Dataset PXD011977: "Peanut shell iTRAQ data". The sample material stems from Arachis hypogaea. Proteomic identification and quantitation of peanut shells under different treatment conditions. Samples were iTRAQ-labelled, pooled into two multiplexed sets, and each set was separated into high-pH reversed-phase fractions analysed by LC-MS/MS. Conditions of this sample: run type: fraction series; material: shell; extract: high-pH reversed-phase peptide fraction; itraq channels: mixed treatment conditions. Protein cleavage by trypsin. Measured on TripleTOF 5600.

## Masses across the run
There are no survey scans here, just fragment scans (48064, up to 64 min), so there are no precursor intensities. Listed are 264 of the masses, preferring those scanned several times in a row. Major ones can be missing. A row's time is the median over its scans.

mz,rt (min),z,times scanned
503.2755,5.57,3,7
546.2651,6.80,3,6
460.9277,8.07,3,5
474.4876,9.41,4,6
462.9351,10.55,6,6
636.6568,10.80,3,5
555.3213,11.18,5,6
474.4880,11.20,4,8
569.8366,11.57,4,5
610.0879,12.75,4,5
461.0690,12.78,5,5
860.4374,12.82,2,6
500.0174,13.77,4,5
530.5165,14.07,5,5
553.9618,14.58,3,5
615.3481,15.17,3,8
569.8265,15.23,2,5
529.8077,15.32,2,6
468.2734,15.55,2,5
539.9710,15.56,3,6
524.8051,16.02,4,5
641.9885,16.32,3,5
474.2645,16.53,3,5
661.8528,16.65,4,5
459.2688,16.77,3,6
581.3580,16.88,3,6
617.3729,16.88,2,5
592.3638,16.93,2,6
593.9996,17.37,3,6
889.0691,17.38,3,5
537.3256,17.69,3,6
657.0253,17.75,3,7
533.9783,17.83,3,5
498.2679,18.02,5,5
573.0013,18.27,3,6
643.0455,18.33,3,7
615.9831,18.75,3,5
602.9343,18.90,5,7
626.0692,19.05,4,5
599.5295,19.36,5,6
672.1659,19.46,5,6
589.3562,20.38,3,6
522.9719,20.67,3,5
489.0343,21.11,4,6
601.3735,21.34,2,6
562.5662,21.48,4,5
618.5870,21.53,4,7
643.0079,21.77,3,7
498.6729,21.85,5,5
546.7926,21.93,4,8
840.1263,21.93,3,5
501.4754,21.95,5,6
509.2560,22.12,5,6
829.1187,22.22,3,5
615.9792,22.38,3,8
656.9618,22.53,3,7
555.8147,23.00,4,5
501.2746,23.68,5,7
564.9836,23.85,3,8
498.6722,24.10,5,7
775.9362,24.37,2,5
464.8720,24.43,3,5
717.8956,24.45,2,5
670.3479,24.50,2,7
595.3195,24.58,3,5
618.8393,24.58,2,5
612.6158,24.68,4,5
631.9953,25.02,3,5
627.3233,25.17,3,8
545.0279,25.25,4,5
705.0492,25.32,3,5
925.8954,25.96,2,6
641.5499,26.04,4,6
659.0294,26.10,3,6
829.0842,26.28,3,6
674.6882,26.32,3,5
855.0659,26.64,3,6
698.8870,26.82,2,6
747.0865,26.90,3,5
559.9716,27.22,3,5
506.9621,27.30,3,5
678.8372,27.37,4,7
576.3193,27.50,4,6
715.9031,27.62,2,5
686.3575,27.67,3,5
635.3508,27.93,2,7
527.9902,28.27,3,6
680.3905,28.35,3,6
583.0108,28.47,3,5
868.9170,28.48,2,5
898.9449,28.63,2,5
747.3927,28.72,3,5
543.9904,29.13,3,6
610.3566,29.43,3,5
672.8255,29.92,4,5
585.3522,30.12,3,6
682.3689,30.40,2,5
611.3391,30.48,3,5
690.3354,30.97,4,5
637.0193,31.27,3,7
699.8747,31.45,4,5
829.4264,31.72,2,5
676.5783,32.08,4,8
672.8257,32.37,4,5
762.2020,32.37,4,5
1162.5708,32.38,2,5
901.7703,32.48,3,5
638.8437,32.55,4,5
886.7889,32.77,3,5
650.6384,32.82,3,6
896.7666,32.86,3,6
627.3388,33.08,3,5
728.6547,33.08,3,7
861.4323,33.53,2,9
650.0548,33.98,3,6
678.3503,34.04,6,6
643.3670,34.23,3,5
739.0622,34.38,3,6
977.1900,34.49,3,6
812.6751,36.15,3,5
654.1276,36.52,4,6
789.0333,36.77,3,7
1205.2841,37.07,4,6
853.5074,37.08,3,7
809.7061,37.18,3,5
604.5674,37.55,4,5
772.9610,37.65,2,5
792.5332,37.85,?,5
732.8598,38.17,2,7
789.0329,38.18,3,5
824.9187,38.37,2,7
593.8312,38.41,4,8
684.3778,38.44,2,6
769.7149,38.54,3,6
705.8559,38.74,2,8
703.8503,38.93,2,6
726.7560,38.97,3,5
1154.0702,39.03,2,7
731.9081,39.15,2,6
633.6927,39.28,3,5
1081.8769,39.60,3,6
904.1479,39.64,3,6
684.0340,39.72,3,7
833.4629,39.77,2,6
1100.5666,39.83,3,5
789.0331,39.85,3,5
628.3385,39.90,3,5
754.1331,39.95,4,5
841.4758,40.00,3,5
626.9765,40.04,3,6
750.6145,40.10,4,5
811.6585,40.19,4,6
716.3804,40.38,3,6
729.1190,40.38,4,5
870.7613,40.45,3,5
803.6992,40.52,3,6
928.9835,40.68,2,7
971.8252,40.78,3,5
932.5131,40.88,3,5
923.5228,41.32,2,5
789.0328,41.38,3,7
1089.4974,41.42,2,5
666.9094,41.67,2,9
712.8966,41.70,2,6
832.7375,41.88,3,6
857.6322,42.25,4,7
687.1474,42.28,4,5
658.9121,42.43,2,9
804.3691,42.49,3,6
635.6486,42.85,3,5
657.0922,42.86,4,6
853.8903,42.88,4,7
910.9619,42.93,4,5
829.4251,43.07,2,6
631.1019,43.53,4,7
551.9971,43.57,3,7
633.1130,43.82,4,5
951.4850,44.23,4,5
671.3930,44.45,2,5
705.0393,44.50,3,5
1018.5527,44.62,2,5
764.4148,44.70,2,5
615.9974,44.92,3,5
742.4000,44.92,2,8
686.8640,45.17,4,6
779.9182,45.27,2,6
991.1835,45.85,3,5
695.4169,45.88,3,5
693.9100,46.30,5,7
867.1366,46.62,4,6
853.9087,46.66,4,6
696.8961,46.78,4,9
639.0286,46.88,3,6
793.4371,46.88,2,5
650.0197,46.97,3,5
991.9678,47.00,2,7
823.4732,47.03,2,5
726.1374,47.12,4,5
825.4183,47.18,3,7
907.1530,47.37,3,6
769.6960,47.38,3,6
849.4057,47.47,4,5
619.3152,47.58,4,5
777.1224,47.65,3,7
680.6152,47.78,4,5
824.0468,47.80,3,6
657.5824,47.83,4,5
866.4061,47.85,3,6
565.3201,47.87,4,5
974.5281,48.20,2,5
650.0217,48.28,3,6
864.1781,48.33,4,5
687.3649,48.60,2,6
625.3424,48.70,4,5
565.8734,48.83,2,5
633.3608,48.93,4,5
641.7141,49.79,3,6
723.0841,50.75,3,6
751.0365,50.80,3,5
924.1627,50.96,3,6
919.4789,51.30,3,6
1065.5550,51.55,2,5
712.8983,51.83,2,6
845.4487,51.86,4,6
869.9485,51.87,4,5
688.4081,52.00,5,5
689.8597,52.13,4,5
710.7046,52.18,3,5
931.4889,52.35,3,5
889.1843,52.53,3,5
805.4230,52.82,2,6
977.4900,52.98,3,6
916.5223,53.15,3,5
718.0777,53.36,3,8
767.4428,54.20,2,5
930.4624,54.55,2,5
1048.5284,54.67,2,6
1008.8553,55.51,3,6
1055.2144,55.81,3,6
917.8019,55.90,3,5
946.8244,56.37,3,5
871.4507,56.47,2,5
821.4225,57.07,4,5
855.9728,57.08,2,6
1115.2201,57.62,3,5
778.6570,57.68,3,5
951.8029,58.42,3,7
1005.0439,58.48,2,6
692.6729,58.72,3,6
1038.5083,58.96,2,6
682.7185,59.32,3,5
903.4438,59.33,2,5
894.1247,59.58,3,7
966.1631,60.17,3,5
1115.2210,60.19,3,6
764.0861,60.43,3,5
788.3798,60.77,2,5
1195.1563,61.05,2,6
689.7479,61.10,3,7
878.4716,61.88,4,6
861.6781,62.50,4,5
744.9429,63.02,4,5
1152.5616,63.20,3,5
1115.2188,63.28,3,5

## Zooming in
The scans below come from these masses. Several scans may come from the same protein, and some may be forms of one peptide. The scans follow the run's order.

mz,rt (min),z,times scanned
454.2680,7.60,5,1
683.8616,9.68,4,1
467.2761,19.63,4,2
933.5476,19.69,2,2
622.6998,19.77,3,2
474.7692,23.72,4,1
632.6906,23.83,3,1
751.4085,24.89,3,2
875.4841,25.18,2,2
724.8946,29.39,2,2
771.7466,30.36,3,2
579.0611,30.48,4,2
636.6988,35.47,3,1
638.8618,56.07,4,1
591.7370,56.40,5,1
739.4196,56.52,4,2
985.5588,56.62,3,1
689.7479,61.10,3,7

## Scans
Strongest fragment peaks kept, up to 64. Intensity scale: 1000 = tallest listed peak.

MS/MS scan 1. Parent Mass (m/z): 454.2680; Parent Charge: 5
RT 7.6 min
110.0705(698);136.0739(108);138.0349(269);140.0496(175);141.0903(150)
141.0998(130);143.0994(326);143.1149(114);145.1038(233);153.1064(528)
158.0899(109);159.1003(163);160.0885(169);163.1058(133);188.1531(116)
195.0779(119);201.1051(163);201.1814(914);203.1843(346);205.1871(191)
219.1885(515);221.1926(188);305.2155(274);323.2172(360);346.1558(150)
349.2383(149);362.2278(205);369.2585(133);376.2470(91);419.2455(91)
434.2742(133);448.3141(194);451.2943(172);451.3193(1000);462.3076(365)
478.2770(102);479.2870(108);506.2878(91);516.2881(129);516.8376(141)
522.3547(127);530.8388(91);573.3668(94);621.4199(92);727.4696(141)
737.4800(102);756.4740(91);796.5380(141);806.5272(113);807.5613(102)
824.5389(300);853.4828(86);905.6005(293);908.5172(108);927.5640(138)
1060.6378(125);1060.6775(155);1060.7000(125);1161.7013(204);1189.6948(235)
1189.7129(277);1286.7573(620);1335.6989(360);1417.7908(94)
Marked peaks: immonium H 110.0705; b1²⁺ 369.2585; y1 451.3193; b3²⁺ 462.3076; b4²⁺ 530.8388; y3 621.4199; a2 796.5380; b2-H2O 806.5272; b2 824.5389; b3-H2O 905.6005; b4 1060.6775; b5 1189.7129; b6 1286.7573; b7 1417.7908
Peptide call: [+304.2054]-K[+304.2054]SVHEPMQTGLK[+304.2054] [secure]
Source protein: ATP synthase subunit alpha (atp1, A0A8F2YUP9)

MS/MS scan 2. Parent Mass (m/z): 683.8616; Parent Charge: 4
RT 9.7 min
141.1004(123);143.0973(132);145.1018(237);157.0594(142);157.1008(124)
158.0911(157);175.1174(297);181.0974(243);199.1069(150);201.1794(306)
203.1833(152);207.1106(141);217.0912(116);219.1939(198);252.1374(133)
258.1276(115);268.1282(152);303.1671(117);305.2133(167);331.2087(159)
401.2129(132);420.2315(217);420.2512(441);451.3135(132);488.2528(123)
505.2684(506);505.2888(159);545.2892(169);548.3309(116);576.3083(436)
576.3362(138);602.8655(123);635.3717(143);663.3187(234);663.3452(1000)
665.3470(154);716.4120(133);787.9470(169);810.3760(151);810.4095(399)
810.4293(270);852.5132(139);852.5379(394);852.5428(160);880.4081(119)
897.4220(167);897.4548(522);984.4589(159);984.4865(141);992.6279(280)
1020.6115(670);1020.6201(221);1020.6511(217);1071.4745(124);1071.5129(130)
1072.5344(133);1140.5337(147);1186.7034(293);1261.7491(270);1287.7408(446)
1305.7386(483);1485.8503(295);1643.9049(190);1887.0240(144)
Marked peaks: y1-NH3 158.0911; y1 175.1174; int TP-H2O 181.0974; int TP 199.1069; whole tag 305.2133; y3 331.2087; y4-NH3 401.2129; b1 420.2315; y5-NH3 488.2528; y5 505.2684; y6 576.3083; b6²⁺ 602.8655; y7 663.3452; b10²⁺ 787.9470; y8 810.4095; b2 852.5379; y9-NH3 880.4081; y9 897.4548; y10 984.4865; a4 992.6279; b4 1020.6201; y11 1071.5129; y12-H2O 1140.5337; b6-H2O 1186.7034; b7-H2O 1287.7408; b7 1305.7386; b9-H2O 1485.8503; b11-H2O 1643.9049
Peptide call: [+304.2054]-DK[+304.2054]PAPSTPTASSSSFSASSGVR [secure]
Source protein: Uncharacterized protein (Ahy_A06g025861, A0A445CIW5)

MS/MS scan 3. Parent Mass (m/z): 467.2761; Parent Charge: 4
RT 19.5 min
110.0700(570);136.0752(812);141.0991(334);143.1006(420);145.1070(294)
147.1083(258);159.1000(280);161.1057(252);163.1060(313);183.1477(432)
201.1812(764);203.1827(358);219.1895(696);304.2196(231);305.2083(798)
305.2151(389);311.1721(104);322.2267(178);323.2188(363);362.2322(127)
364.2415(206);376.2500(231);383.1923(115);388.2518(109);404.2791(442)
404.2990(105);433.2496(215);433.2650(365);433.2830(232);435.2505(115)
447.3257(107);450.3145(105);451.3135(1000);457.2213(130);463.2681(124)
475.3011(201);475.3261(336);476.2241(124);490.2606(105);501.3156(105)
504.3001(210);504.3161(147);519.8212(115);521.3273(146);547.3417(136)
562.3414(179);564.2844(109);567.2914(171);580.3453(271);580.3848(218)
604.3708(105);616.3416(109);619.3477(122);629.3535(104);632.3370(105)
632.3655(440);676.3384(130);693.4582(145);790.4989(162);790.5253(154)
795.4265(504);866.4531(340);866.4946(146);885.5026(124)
Marked peaks: immonium Y 136.0752; b1 433.2650; y1 451.3135; b2 504.3161; y2-H2O 562.3414; a3 604.3708; b3 632.3655; y3 693.4582; y4 790.4989; b4 795.4265; b5 866.4531
Peptide call: [+304.2054]-QAQYAPLPIEK[+304.2054] [secure]
Source protein: ATP synthase subunit alpha (atp1, A0A8F2YUP9)

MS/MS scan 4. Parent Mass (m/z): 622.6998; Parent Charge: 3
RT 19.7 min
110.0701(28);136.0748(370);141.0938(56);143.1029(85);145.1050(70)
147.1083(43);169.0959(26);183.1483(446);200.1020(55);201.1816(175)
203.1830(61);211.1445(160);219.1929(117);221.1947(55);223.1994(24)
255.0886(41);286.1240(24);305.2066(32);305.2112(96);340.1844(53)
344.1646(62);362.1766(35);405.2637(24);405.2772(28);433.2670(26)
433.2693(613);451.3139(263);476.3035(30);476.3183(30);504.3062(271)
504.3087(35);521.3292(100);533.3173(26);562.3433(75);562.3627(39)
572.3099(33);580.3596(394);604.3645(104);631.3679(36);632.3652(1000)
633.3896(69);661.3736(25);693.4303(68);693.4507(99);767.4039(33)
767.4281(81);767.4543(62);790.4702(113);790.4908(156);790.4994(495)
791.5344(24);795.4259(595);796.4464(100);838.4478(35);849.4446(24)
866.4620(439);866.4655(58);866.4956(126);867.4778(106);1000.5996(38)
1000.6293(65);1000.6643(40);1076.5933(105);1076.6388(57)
The same neutral mass as scan 3, at another charge and at about the same time. The peaks in common include scan 3's b1, b2, b3, b4, b5, y1, y3 and y4.
Marked peaks: immonium Y 136.0748; int AP 169.0959; int PL-CO 183.1483; int AQ 200.1020; int PL 211.1445; whole tag 305.2112; int PIE 340.1844; a1 405.2772; b1 433.2693; y1 451.3139; a2 476.3183; b2 504.3087; y2-H2O 562.3433; y2 580.3596; a3 604.3645; b3 632.3652; y3 693.4507; a4 767.4281; y4 790.4994; b4 795.4259; b5-NH3 849.4446; b5 866.4655; y6 1000.6293; b7 1076.5933
Peptide call: [+304.2054]-QAQYAPLPIEK[+304.2054] [secure]
Source protein: ATP synthase subunit alpha (atp1, A0A8F2YUP9)

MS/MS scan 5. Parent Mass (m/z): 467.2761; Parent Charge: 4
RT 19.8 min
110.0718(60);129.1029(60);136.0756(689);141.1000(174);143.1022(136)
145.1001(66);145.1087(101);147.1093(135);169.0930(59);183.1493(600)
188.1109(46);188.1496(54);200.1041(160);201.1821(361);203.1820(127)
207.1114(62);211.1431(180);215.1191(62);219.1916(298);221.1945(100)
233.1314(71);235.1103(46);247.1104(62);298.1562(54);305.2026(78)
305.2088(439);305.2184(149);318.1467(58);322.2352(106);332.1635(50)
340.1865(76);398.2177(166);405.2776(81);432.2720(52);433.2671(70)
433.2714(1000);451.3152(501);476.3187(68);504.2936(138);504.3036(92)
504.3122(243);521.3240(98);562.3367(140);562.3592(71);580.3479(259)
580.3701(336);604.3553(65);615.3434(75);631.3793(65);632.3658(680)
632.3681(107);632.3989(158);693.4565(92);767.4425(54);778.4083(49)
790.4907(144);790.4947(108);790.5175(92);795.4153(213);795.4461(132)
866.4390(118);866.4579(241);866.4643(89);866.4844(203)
Same precursor as scan 3 and at about the same time. Recurring here: scan 3's b1, b2, b3, b4, b5, y1, y3 and y4.
Marked peaks: immonium Y 136.0756; int PL-CO 183.1493; int AQ 200.1041; int PL 211.1431; int PIE 340.1865; a1 405.2776; b1 433.2714; y1 451.3152; a2 476.3187; b2 504.3122; y2-H2O 562.3592; y2 580.3701; b3-NH3 615.3434; b3 632.3658; y3 693.4565; b4-NH3 778.4083; y4 790.4947; b4 795.4153; b5 866.4643
Peptide call: [+304.2054]-QAQYAPLPIEK[+304.2054] [secure]
Source protein: ATP synthase subunit alpha (atp1, A0A8F2YUP9)

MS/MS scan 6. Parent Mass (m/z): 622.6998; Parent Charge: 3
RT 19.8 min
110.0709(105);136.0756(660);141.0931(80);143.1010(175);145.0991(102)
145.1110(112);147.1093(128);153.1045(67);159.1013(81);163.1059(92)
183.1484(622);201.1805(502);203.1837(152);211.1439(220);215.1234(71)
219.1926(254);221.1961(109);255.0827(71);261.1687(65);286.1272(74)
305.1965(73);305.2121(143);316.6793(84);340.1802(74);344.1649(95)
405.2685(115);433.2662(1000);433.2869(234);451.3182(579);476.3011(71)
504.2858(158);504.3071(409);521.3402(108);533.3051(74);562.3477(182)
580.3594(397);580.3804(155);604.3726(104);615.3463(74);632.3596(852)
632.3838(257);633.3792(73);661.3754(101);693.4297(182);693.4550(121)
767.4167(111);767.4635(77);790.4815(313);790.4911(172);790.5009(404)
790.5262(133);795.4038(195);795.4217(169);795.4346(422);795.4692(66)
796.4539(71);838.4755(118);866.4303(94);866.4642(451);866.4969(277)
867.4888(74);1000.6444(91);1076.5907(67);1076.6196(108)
The same precursor as scan 4 and at about the same time. The peaks in common include that scan's b4, b5, b7, y1, y2, y3, y4 and y6.
Marked peaks: immonium Y 136.0756; int PL-CO 183.1484; int PL 211.1439; whole tag 305.2121; a1 405.2685; b1 433.2662; y1 451.3182; b2 504.3071; y2-H2O 562.3477; y2 580.3594; a3 604.3726; b3-NH3 615.3463; b3 632.3596; y3 693.4550; y4 790.5009; b4 795.4346; a5 838.4755; b5 866.4642; y6 1000.6444; b7 1076.5907
Peptide call: [+304.2054]-QAQYAPLPIEK[+304.2054] [secure]
Source protein: ATP synthase subunit alpha (atp1, A0A8F2YUP9)

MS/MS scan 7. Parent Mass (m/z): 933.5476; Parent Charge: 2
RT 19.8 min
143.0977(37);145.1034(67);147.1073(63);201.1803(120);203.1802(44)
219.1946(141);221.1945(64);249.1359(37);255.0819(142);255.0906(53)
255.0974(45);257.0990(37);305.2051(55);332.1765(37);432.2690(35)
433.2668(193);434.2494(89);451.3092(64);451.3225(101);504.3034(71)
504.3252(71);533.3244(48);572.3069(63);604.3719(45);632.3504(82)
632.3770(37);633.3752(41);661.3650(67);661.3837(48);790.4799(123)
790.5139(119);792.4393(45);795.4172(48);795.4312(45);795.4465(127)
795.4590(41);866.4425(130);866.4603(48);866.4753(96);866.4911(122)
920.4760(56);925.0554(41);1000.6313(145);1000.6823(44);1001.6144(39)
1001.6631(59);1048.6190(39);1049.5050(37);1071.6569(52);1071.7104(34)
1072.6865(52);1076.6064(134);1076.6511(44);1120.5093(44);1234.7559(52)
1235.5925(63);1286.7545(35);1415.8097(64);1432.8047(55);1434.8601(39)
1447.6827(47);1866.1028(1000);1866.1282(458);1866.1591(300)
The same neutral mass as scan 4, in a different charge state and at about the same time. The peaks in common include that scan's b1, b2, b3, b4, b5, b7, y1 and y6.
Marked peaks: b1 433.2668; y1 451.3225; b2 504.3034; a3 604.3719; b3 632.3770; b4 795.4312; b5 866.4603; parent-NH3²⁺ 925.0554; y6 1000.6313; y7 1071.6569; b7 1076.6064; y8 1234.7559; b9 1286.7545; b10 1415.8097; parent 1866.1028
Peptide call: [+304.2054]-QAQYAPLPIEK[+304.2054] [secure]
Source protein: ATP synthase subunit alpha (atp1, A0A8F2YUP9)

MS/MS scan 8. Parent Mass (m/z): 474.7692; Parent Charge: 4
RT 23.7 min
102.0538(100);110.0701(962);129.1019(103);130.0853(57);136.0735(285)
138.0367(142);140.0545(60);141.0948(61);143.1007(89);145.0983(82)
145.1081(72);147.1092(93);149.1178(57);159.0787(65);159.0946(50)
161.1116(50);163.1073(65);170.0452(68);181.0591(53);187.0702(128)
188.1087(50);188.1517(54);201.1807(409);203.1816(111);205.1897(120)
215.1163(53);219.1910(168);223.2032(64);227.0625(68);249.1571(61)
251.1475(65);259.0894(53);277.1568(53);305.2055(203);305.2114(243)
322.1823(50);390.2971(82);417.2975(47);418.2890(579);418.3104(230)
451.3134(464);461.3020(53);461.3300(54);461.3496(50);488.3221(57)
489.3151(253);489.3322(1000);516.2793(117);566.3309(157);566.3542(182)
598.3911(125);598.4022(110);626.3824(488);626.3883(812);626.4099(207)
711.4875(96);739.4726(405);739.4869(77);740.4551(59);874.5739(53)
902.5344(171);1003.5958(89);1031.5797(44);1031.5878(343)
Marked peaks: immonium E 102.0538; immonium H 110.0701; immonium Y 136.0735; int GE 187.0702; int HL 251.1475; whole tag 305.2114; a1 390.2971; b1 418.2890; y1 451.3134; a2 461.3300; b2 489.3322; y2 566.3309; a3 598.4022; b3 626.3883; b4 739.4726; b5 902.5344; b6 1031.5797
Peptide call: [+304.2054]-LAHLYEIGEDK[+304.2054] [secure]
Source protein: Alpha-mannosidase (Ahy_A06g029474, A0A445CTA4)

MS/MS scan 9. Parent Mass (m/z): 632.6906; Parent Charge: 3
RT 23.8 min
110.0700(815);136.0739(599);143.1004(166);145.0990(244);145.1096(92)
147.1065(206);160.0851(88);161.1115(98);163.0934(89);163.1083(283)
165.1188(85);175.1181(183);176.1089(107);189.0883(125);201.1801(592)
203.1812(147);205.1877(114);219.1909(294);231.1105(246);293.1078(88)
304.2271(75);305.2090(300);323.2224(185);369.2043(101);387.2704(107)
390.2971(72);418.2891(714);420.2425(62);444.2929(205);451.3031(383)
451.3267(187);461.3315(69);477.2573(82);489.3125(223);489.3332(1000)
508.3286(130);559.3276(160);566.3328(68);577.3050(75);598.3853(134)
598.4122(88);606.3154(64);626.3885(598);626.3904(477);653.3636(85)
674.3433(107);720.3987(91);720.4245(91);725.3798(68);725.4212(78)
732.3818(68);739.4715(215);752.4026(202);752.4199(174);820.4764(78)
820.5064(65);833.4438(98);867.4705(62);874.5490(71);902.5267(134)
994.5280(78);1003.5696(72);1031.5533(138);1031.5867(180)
Same neutral mass as scan 8, at another charge and at about the same time. Shared peaks include that scan's b1, b2, b3, b4, b5, b6 and y2.
Marked peaks: immonium H 110.0700; immonium Y 136.0739; whole tag 305.2090; a1 390.2971; b1 418.2891; y1 451.3267; a2 461.3315; b2 489.3332; y2 566.3328; a3 598.3853; b3 626.3904; b4 739.4715; y4 752.4026; b5 902.5267; y6 994.5280; b6 1031.5867
Peptide call: [+304.2054]-LAHLYEIGEDK[+304.2054] [secure]
Source protein: Alpha-mannosidase (Ahy_A06g029474, A0A445CTA4)

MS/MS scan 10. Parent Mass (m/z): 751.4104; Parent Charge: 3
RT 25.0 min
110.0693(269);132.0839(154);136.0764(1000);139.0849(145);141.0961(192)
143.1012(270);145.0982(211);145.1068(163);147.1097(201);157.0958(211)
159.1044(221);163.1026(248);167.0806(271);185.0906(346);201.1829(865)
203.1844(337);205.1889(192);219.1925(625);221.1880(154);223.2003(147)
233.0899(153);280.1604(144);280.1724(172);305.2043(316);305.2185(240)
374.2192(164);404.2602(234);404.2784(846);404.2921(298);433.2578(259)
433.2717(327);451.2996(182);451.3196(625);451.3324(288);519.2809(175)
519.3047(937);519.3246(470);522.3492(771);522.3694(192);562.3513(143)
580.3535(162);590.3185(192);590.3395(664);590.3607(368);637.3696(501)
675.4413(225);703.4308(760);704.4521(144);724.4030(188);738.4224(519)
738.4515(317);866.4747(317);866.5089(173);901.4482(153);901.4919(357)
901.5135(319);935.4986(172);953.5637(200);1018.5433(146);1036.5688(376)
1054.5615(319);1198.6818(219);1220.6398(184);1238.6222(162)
Marked peaks: immonium Y 136.0764; int PS-CO 157.0958; int PS-H2O 167.0806; int PS 185.0906; b1 404.2784; y1 451.3196; b2 519.3047; y2 522.3492; a3 562.3513; b3 590.3395; y3 637.3696; b4 703.4308; y4 738.4224; b5 866.5089; y5 901.4919; b6-H2O 935.4986; b7-H2O 1036.5688; b7 1054.5615; y8 1198.6818; b9-H2O 1220.6398
Peptide call: [+304.2054]-VN[+0.9840]ALYSTPSIYTDAK[+304.2054] [probable]; or [+304.2054]-VN[+0.9840]ALYSTPSLYTDAK[+304.2054] [outside chance]
The I/L forms fit the peaks equally well.
Source protein: Alpha-mannosidase (Ahy_A06g029474, A0A445CTA4)

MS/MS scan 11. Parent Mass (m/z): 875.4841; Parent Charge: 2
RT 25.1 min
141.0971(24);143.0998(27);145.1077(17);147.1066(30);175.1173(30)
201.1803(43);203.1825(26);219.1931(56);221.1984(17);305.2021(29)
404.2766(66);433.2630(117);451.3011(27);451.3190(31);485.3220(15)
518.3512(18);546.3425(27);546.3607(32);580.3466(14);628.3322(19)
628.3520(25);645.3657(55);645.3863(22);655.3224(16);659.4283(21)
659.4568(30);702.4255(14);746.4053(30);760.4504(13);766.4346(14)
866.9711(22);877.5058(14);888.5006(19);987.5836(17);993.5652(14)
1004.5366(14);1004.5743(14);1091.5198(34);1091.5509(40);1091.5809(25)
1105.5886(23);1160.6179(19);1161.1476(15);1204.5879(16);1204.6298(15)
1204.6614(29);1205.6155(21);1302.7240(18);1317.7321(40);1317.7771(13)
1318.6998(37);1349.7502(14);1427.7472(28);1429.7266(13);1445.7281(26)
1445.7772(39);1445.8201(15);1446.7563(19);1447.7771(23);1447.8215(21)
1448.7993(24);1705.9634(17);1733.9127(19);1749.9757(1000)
Marked peaks: y1 175.1173; b1 433.2630; a2 518.3512; b2 546.3607; y5-NH3 628.3520; y5 645.3657; b3 659.4283; y6 746.4053; parent-NH3²⁺ 866.9711; b6 1004.5743; y9 1091.5509; b7 1105.5886; y10 1204.6298
Peptide call: [+304.2054]-QLLSEETPPLYR [secure]
Source protein: Fe2OG dioxygenase domain-containing protein (Ahy_B08g091930, A0A444Y2V4)

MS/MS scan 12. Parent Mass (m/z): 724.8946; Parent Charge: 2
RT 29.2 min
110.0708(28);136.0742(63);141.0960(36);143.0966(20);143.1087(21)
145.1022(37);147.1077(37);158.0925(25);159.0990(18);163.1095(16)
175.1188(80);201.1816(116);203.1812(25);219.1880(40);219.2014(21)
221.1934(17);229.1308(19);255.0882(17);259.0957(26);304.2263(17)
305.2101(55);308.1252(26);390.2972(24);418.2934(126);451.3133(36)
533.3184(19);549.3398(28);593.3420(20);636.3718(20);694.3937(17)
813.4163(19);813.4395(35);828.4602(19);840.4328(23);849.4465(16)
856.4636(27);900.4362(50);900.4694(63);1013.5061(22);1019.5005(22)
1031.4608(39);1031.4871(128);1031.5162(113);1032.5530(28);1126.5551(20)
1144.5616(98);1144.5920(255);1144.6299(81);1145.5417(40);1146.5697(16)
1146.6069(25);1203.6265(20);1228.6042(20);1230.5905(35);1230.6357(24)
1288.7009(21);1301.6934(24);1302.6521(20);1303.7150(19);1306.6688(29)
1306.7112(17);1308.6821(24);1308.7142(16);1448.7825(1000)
Marked peaks: immonium Y 136.0742; y1-NH3 158.0925; y1 175.1188; y2-NH3 229.1308; whole tag 305.2101; int SGY 308.1252; a1 390.2972; b1 418.2934; b2 549.3398; y5 593.3420; b3 636.3718; y7 813.4163; a5 828.4602; b5 856.4636; y8 900.4694; y9-H2O 1013.5061; b6 1019.5005; y9 1031.4871; b8 1203.6265; parent 1448.7825
Peptide call: [+304.2054]-LMSGYYLAAR [secure]
Source protein: Alpha-mannosidase (Ahy_A06g029474, A0A445CTA4)

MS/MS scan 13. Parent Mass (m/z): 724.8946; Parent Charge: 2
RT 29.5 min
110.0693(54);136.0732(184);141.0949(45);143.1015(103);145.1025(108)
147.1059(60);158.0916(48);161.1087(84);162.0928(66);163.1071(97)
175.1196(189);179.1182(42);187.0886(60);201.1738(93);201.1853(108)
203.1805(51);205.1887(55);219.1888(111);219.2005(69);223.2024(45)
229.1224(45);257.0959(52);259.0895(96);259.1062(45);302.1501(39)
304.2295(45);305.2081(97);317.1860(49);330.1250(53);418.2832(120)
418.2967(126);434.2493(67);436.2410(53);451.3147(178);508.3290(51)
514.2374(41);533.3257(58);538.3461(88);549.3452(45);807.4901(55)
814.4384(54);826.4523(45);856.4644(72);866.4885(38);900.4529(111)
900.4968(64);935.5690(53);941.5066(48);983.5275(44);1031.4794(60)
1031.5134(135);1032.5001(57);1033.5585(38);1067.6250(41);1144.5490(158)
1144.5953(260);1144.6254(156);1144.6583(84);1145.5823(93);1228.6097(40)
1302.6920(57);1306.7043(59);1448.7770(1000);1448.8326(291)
Same precursor as scan 12 and at about the same time. The peaks in common include that scan's b1, b2, b5, y1 and y8.
Marked peaks: immonium Y 136.0732; y1-NH3 158.0916; y1 175.1196; b1 418.2967; b2 549.3452; b5 856.4644; y8 900.4529; y9 1031.5134
Peptide call: [+304.2054]-LMSGYYLAAR [probable]
Source protein: Alpha-mannosidase (Ahy_A06g029474, A0A445CTA4)

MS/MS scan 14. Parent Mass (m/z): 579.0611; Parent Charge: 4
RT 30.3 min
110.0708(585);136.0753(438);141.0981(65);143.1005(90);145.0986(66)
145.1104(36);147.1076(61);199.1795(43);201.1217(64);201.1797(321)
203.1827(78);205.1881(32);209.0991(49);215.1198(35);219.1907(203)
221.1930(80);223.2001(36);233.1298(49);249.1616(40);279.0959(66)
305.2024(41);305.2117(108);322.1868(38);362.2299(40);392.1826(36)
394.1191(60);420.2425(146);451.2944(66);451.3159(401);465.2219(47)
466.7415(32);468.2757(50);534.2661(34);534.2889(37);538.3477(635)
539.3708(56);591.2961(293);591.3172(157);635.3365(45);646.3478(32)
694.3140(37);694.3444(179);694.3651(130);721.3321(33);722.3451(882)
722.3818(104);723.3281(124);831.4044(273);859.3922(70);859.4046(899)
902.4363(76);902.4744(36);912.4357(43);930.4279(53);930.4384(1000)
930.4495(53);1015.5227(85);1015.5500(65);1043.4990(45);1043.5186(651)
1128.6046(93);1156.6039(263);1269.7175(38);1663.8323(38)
Marked peaks: immonium H 110.0708; immonium Y 136.0753; int LS 201.1217; int YD 279.0959; whole tag 305.2117; int HAL 322.1868; int IYD 392.1826; b1 420.2425; y1 451.3159; b2 534.2889; y2 538.3477; b3 591.2961; a4 694.3444; b4 722.3451; a5 831.4044; b5 859.4046; b6-H2O 912.4357; b6 930.4384; a7 1015.5227; b7 1043.5186; a8 1128.6046; b8 1156.6039; b9 1269.7175
Peptide call: [+304.2054]-DNGMHALIIYDDLSK[+304.2054] [secure]
Source protein: ATP synthase subunit alpha (atp1, A0A8F2YUP9)

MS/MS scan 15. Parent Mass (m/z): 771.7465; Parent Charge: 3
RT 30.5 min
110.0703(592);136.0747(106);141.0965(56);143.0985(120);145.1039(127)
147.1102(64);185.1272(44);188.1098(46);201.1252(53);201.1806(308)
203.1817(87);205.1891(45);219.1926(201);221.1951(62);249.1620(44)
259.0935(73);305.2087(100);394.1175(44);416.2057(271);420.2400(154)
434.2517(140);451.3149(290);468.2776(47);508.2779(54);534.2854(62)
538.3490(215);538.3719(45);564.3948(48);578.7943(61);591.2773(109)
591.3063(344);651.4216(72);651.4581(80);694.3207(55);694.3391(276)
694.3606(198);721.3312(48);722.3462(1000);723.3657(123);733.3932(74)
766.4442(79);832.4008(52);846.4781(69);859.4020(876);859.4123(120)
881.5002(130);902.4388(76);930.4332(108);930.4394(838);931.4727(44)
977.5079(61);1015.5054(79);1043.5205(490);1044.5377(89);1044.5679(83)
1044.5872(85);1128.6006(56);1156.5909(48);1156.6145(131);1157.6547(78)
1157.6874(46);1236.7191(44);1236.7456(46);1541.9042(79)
Same neutral mass as scan 14, at another charge and at about the same time. The peaks in common include that scan's b3, b4, b5, b6, b7, b8, y1 and y2.
Marked peaks: immonium H 110.0703; immonium Y 136.0747; int AL 185.1272; int LS 201.1252; b1 420.2400; y1 451.3149; b2 534.2854; y2 538.3490; b3 591.3063; y3 651.4216; b4 722.3462; b5 859.4020; y5 881.5002; b6 930.4394; b7 1043.5205; y6 1044.5377; b8 1156.6145; y7 1157.6547
Peptide call: [+304.2054]-DNGMHALIIYDDLSK[+304.2054] [secure]
Source protein: ATP synthase subunit alpha (atp1, A0A8F2YUP9)

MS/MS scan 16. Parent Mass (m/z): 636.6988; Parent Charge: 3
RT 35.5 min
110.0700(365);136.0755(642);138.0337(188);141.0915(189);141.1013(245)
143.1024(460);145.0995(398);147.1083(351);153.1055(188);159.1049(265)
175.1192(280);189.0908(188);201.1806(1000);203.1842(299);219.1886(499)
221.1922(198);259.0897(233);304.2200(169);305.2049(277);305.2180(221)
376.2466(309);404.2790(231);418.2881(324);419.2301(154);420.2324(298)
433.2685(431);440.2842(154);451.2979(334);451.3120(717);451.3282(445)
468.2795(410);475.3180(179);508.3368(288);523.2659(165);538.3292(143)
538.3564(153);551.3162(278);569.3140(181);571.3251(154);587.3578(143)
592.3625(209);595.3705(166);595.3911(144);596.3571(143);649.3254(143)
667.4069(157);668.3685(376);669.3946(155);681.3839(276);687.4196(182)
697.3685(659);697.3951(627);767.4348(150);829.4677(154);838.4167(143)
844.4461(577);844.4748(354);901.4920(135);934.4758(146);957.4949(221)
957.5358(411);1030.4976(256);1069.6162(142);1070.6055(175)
Marked peaks: immonium Y 136.0755; a1 440.2842; y1 451.3120; b1 468.2795; y2 508.3368; b2-H2O 551.3162; b2 569.3140; y3 595.3705; a3 669.3946; b3 697.3951; b4 844.4461; b5 957.5358; b6 1070.6055
Peptide call: [+304.2054]-YTQFLLATASGK[+304.2054] [probable]
Source protein: Putative aminopyrimidine aminohydrolase (Ahy_B09g096916, A0A444XMZ6)

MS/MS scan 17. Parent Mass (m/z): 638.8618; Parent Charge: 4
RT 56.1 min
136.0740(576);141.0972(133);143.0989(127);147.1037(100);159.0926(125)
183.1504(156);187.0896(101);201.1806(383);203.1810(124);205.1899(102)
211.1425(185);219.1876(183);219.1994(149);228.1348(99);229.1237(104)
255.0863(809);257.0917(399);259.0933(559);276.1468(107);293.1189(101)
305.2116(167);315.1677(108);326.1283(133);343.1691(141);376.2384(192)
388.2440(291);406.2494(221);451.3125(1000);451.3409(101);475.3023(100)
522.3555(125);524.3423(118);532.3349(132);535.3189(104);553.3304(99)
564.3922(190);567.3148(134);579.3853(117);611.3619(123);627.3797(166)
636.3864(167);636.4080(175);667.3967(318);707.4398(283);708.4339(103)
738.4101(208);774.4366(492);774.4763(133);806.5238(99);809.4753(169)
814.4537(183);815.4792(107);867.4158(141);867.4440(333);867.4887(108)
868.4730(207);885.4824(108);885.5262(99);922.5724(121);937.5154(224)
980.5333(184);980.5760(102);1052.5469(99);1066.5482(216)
Marked peaks: immonium Y 136.0740; whole tag 305.2116; y1 451.3125; b2-H2O 535.3189; b2 553.3304; y3 667.3967; b4 738.4101; y4 814.4537; b5 867.4440; y5-H2O 867.4887; y5-NH3 868.4730; y5 885.4824; b6 980.5333; y6-H2O 980.5760
Peptide call: [+304.2054]-TFGQEIYSPLLLAFSEK[+304.2054] as its M+1 isotope [secure]
Source protein: Alpha-mannosidase (Ahy_A06g029474, A0A445CTA4)

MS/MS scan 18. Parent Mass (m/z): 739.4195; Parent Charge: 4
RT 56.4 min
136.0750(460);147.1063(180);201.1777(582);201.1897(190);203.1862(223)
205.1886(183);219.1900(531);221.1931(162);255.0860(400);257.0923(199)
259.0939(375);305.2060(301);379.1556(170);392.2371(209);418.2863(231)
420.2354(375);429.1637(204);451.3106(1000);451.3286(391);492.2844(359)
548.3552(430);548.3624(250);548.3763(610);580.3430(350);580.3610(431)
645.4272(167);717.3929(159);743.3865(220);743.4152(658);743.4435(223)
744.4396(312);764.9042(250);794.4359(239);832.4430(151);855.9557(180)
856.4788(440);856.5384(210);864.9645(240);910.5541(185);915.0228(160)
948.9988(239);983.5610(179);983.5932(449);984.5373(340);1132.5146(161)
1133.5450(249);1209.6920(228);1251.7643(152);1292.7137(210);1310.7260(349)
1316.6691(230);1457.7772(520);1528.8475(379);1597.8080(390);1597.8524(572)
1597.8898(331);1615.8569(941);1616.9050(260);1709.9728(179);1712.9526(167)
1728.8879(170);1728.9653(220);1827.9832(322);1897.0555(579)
Marked peaks: immonium Y 136.0750; a1 392.2371; b1 420.2354; y1 451.3106; b3²⁺ 492.2844; y2 580.3610; y3 743.4152; b8²⁺ 764.9042; b10-H2O²⁺ 855.9557; b10-NH3²⁺ 856.4788; b10²⁺ 864.9645; b12-H2O²⁺ 948.9988; b3 983.5932; b13-H2O²⁺ 984.5373; b5 1209.6920; b6-H2O 1292.7137; b6 1310.7260; b7 1457.7772; b8 1528.8475; b9-H2O 1597.8524; b9 1615.8569; b10 1728.9653; b11 1827.9832; b12-H2O 1897.0555
Peptide call: [+304.2054]-DMK[+304.2054]PETFASLVSALLYEK[+304.2054] [secure]
Source protein: Proteasome subunit beta (Ahy_A05g022541, A0A445D0T6)

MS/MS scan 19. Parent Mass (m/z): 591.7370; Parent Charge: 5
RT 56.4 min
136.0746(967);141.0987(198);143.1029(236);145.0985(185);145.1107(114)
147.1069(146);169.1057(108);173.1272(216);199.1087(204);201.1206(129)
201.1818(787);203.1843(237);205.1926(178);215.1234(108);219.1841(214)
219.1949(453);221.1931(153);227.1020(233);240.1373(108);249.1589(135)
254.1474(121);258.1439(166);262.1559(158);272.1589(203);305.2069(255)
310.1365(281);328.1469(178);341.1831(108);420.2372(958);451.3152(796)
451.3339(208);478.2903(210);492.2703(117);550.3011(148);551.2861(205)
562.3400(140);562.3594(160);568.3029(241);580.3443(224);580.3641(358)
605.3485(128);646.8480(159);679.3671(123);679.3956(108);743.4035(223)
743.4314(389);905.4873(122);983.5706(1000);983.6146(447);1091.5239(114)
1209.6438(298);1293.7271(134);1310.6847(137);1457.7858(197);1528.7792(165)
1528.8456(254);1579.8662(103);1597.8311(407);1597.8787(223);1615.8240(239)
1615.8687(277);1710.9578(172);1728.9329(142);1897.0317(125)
Same neutral mass as scan 18, in a different charge state and at about the same time. The peaks in common include that scan's b3, b7, b8, b9, b10, y1, y2 and y3.
Marked peaks: immonium Y 136.0746; int PE-CO 199.1087; int PE 227.1020; int VSA-H2O 240.1373; int VSA 258.1439; b1 420.2372; y1 451.3152; b2 551.2861; y2-H2O 562.3594; y2 580.3641; b5²⁺ 605.3485; b6-H2O²⁺ 646.8480; y3 743.4314; b11-H2O²⁺ 905.4873; b3 983.5706; b7 1457.7858; b8 1528.8456; b9-H2O 1597.8311; b9 1615.8687; b10-H2O 1710.9578; b10 1728.9329; b12-H2O 1897.0317
Peptide call: [+304.2054]-DMK[+304.2054]PETFASLVSALLYEK[+304.2054] [secure]
Source protein: Proteasome subunit beta (Ahy_A05g022541, A0A445D0T6)

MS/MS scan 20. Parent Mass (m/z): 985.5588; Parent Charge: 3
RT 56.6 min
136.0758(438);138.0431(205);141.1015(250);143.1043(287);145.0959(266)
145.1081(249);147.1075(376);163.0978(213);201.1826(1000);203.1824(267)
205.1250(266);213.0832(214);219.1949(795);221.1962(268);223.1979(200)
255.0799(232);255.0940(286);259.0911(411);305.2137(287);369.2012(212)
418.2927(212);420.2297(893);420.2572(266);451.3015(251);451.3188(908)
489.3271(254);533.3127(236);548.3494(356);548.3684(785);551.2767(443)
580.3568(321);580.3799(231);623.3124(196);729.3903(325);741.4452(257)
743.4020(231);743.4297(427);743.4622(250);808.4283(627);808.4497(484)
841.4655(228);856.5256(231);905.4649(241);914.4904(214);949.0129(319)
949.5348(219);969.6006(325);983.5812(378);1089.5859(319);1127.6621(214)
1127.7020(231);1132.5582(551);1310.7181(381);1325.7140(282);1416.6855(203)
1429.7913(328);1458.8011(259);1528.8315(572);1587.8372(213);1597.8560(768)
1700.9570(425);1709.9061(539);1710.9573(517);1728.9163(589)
Same neutral mass as scan 18, at another charge and at about the same time. Recurring here: that scan's b3, b6, b8, y1, y2 and y3.
Marked peaks: immonium Y 136.0758; whole tag 305.2137; y1 451.3188; b2 551.2767; y2 580.3568; b7²⁺ 729.3903; y3 743.4297; b9²⁺ 808.4283; b12-H2O²⁺ 949.0129; y5 969.6006; b3 983.5812; y7 1127.6621; b6 1310.7181; b8 1528.8315; b9-H2O 1597.8560; a10 1700.9570; b10-H2O 1710.9573; b10 1728.9163
Peptide call: [+304.2054]-DMK[+304.2054]PETFASLVSALLYEK[+304.2054] [secure]
Source protein: Proteasome subunit beta (Ahy_A05g022541, A0A445D0T6)

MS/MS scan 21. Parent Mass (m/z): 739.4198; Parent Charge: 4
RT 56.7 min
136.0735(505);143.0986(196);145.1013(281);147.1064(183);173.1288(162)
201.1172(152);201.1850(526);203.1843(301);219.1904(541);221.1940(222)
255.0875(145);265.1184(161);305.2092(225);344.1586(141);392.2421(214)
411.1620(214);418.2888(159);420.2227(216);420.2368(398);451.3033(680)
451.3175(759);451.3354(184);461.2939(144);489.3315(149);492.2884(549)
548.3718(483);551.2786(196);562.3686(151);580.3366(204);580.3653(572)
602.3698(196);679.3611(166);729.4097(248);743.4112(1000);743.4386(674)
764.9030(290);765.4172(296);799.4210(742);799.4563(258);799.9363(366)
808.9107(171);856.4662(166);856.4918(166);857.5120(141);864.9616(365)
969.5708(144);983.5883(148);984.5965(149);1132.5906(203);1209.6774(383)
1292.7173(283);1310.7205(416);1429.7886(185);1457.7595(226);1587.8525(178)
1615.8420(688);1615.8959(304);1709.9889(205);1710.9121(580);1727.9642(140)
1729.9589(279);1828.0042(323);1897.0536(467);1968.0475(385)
Same precursor as scan 18 and at about the same time. Recurring here: that scan's b7, b8²⁺, b9, b10²⁺, b11, y1, y2 and y3.
Marked peaks: immonium Y 136.0735; whole tag 305.2092; a1 392.2421; b1 420.2368; y1 451.3175; b3²⁺ 492.2884; b2 551.2786; y2 580.3653; b7²⁺ 729.4097; y3 743.4112; b8²⁺ 764.9030; b9-H2O²⁺ 799.4210; b9-NH3²⁺ 799.9363; b10-NH3²⁺ 856.4662; y4 856.4918; b10²⁺ 864.9616; y5 969.5708; b3 983.5883; b3 isotope 984.5965; b5 1209.6774; b6-H2O 1292.7173; b6 1310.7205; a7 1429.7886; b7 1457.7595; a9 1587.8525; b9 1615.8420; b10-H2O 1710.9121; y13-H2O 1727.9642; b11 1828.0042; b12-H2O 1897.0536; b13-H2O 1968.0475
Peptide call: [+304.2054]-DMK[+304.2054]PETFASLVSALLYEK[+304.2054] [secure]
Source protein: Proteasome subunit beta (Ahy_A05g022541, A0A445D0T6)

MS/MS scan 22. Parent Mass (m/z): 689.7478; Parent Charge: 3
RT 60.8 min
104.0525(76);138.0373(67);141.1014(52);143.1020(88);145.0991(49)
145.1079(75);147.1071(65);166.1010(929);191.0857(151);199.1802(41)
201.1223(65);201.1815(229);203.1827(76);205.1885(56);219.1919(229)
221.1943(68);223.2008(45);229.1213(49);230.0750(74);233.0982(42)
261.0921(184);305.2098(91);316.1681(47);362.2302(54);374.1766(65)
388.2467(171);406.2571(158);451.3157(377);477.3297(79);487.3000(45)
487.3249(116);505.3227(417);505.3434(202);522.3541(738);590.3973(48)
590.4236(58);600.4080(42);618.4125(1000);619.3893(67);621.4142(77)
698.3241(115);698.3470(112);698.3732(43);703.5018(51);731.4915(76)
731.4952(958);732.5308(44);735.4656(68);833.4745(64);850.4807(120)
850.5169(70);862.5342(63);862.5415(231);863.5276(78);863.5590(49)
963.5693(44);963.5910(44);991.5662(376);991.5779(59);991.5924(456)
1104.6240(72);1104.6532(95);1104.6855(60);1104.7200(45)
Marked peaks: -
Peptide call: none found

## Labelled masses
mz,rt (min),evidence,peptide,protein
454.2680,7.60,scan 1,[+304.2054]-K[+304.2054]SVHEPMQTGLK[+304.2054],atp1
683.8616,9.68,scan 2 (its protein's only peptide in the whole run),[+304.2054]-DK[+304.2054]PAPSTPTASSSSFSASSGVR,Uncharacterized protein (A0A445CIW5) (rests on one peptide)
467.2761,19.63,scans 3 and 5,[+304.2054]-QAQYAPLPIEK[+304.2054],atp1
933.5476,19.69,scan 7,[+304.2054]-QAQYAPLPIEK[+304.2054],atp1
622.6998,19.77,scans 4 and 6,[+304.2054]-QAQYAPLPIEK[+304.2054],atp1
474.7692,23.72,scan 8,[+304.2054]-LAHLYEIGEDK[+304.2054],Alpha-mannosidase (A0A445CTA4)
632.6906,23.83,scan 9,[+304.2054]-LAHLYEIGEDK[+304.2054],Alpha-mannosidase (A0A445CTA4)
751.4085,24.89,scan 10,[+304.2054]-VN[+0.9840]ALYSTPSIYTDAK[+304.2054],Alpha-mannosidase (A0A445CTA4)
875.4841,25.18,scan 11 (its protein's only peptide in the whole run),[+304.2054]-QLLSEETPPLYR,Fe2OG dioxygenase domain-containing protein (A0A444Y2V4) (rests on one peptide)
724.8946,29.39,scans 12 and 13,[+304.2054]-LMSGYYLAAR,Alpha-mannosidase (A0A445CTA4)
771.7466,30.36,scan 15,[+304.2054]-DNGMHALIIYDDLSK[+304.2054],atp1
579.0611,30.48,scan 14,[+304.2054]-DNGMHALIIYDDLSK[+304.2054],atp1
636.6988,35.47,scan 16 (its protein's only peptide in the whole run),[+304.2054]-YTQFLLATASGK[+304.2054],Putative aminopyrimidine aminohydrolase (A0A444XMZ6) (rests on one peptide)
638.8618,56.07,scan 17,[+304.2054]-TFGQEIYSPLLLAFSEK[+304.2054] as its M+1 isotope,Alpha-mannosidase (A0A445CTA4)
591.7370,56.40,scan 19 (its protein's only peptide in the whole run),[+304.2054]-DMK[+304.2054]PETFASLVSALLYEK[+304.2054],Proteasome subunit beta (A0A445D0T6) (rests on one peptide)
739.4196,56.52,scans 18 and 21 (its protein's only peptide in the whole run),[+304.2054]-DMK[+304.2054]PETFASLVSALLYEK[+304.2054],Proteasome subunit beta (A0A445D0T6) (rests on one peptide)
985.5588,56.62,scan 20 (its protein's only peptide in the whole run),[+304.2054]-DMK[+304.2054]PETFASLVSALLYEK[+304.2054],Proteasome subunit beta (A0A445D0T6) (rests on one peptide)
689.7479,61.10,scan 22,unknown,-

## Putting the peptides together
- Scans 1, 3, 4, 5, 6, 7, 14 and 15: 3 peptides of ATP synthase subunit alpha (atp1, A0A8F2YUP9). These scans cover residues 142-153, 262-276 and 433-443 of its 507 residues.
- Scans 8, 9, 10, 12, 13 and 17: 4 peptides of Alpha-mannosidase (Ahy_A06g029474, A0A445CTA4). These scans cover residues 317-331, 372-381, 856-872 and 916-926 of its 1020 residues.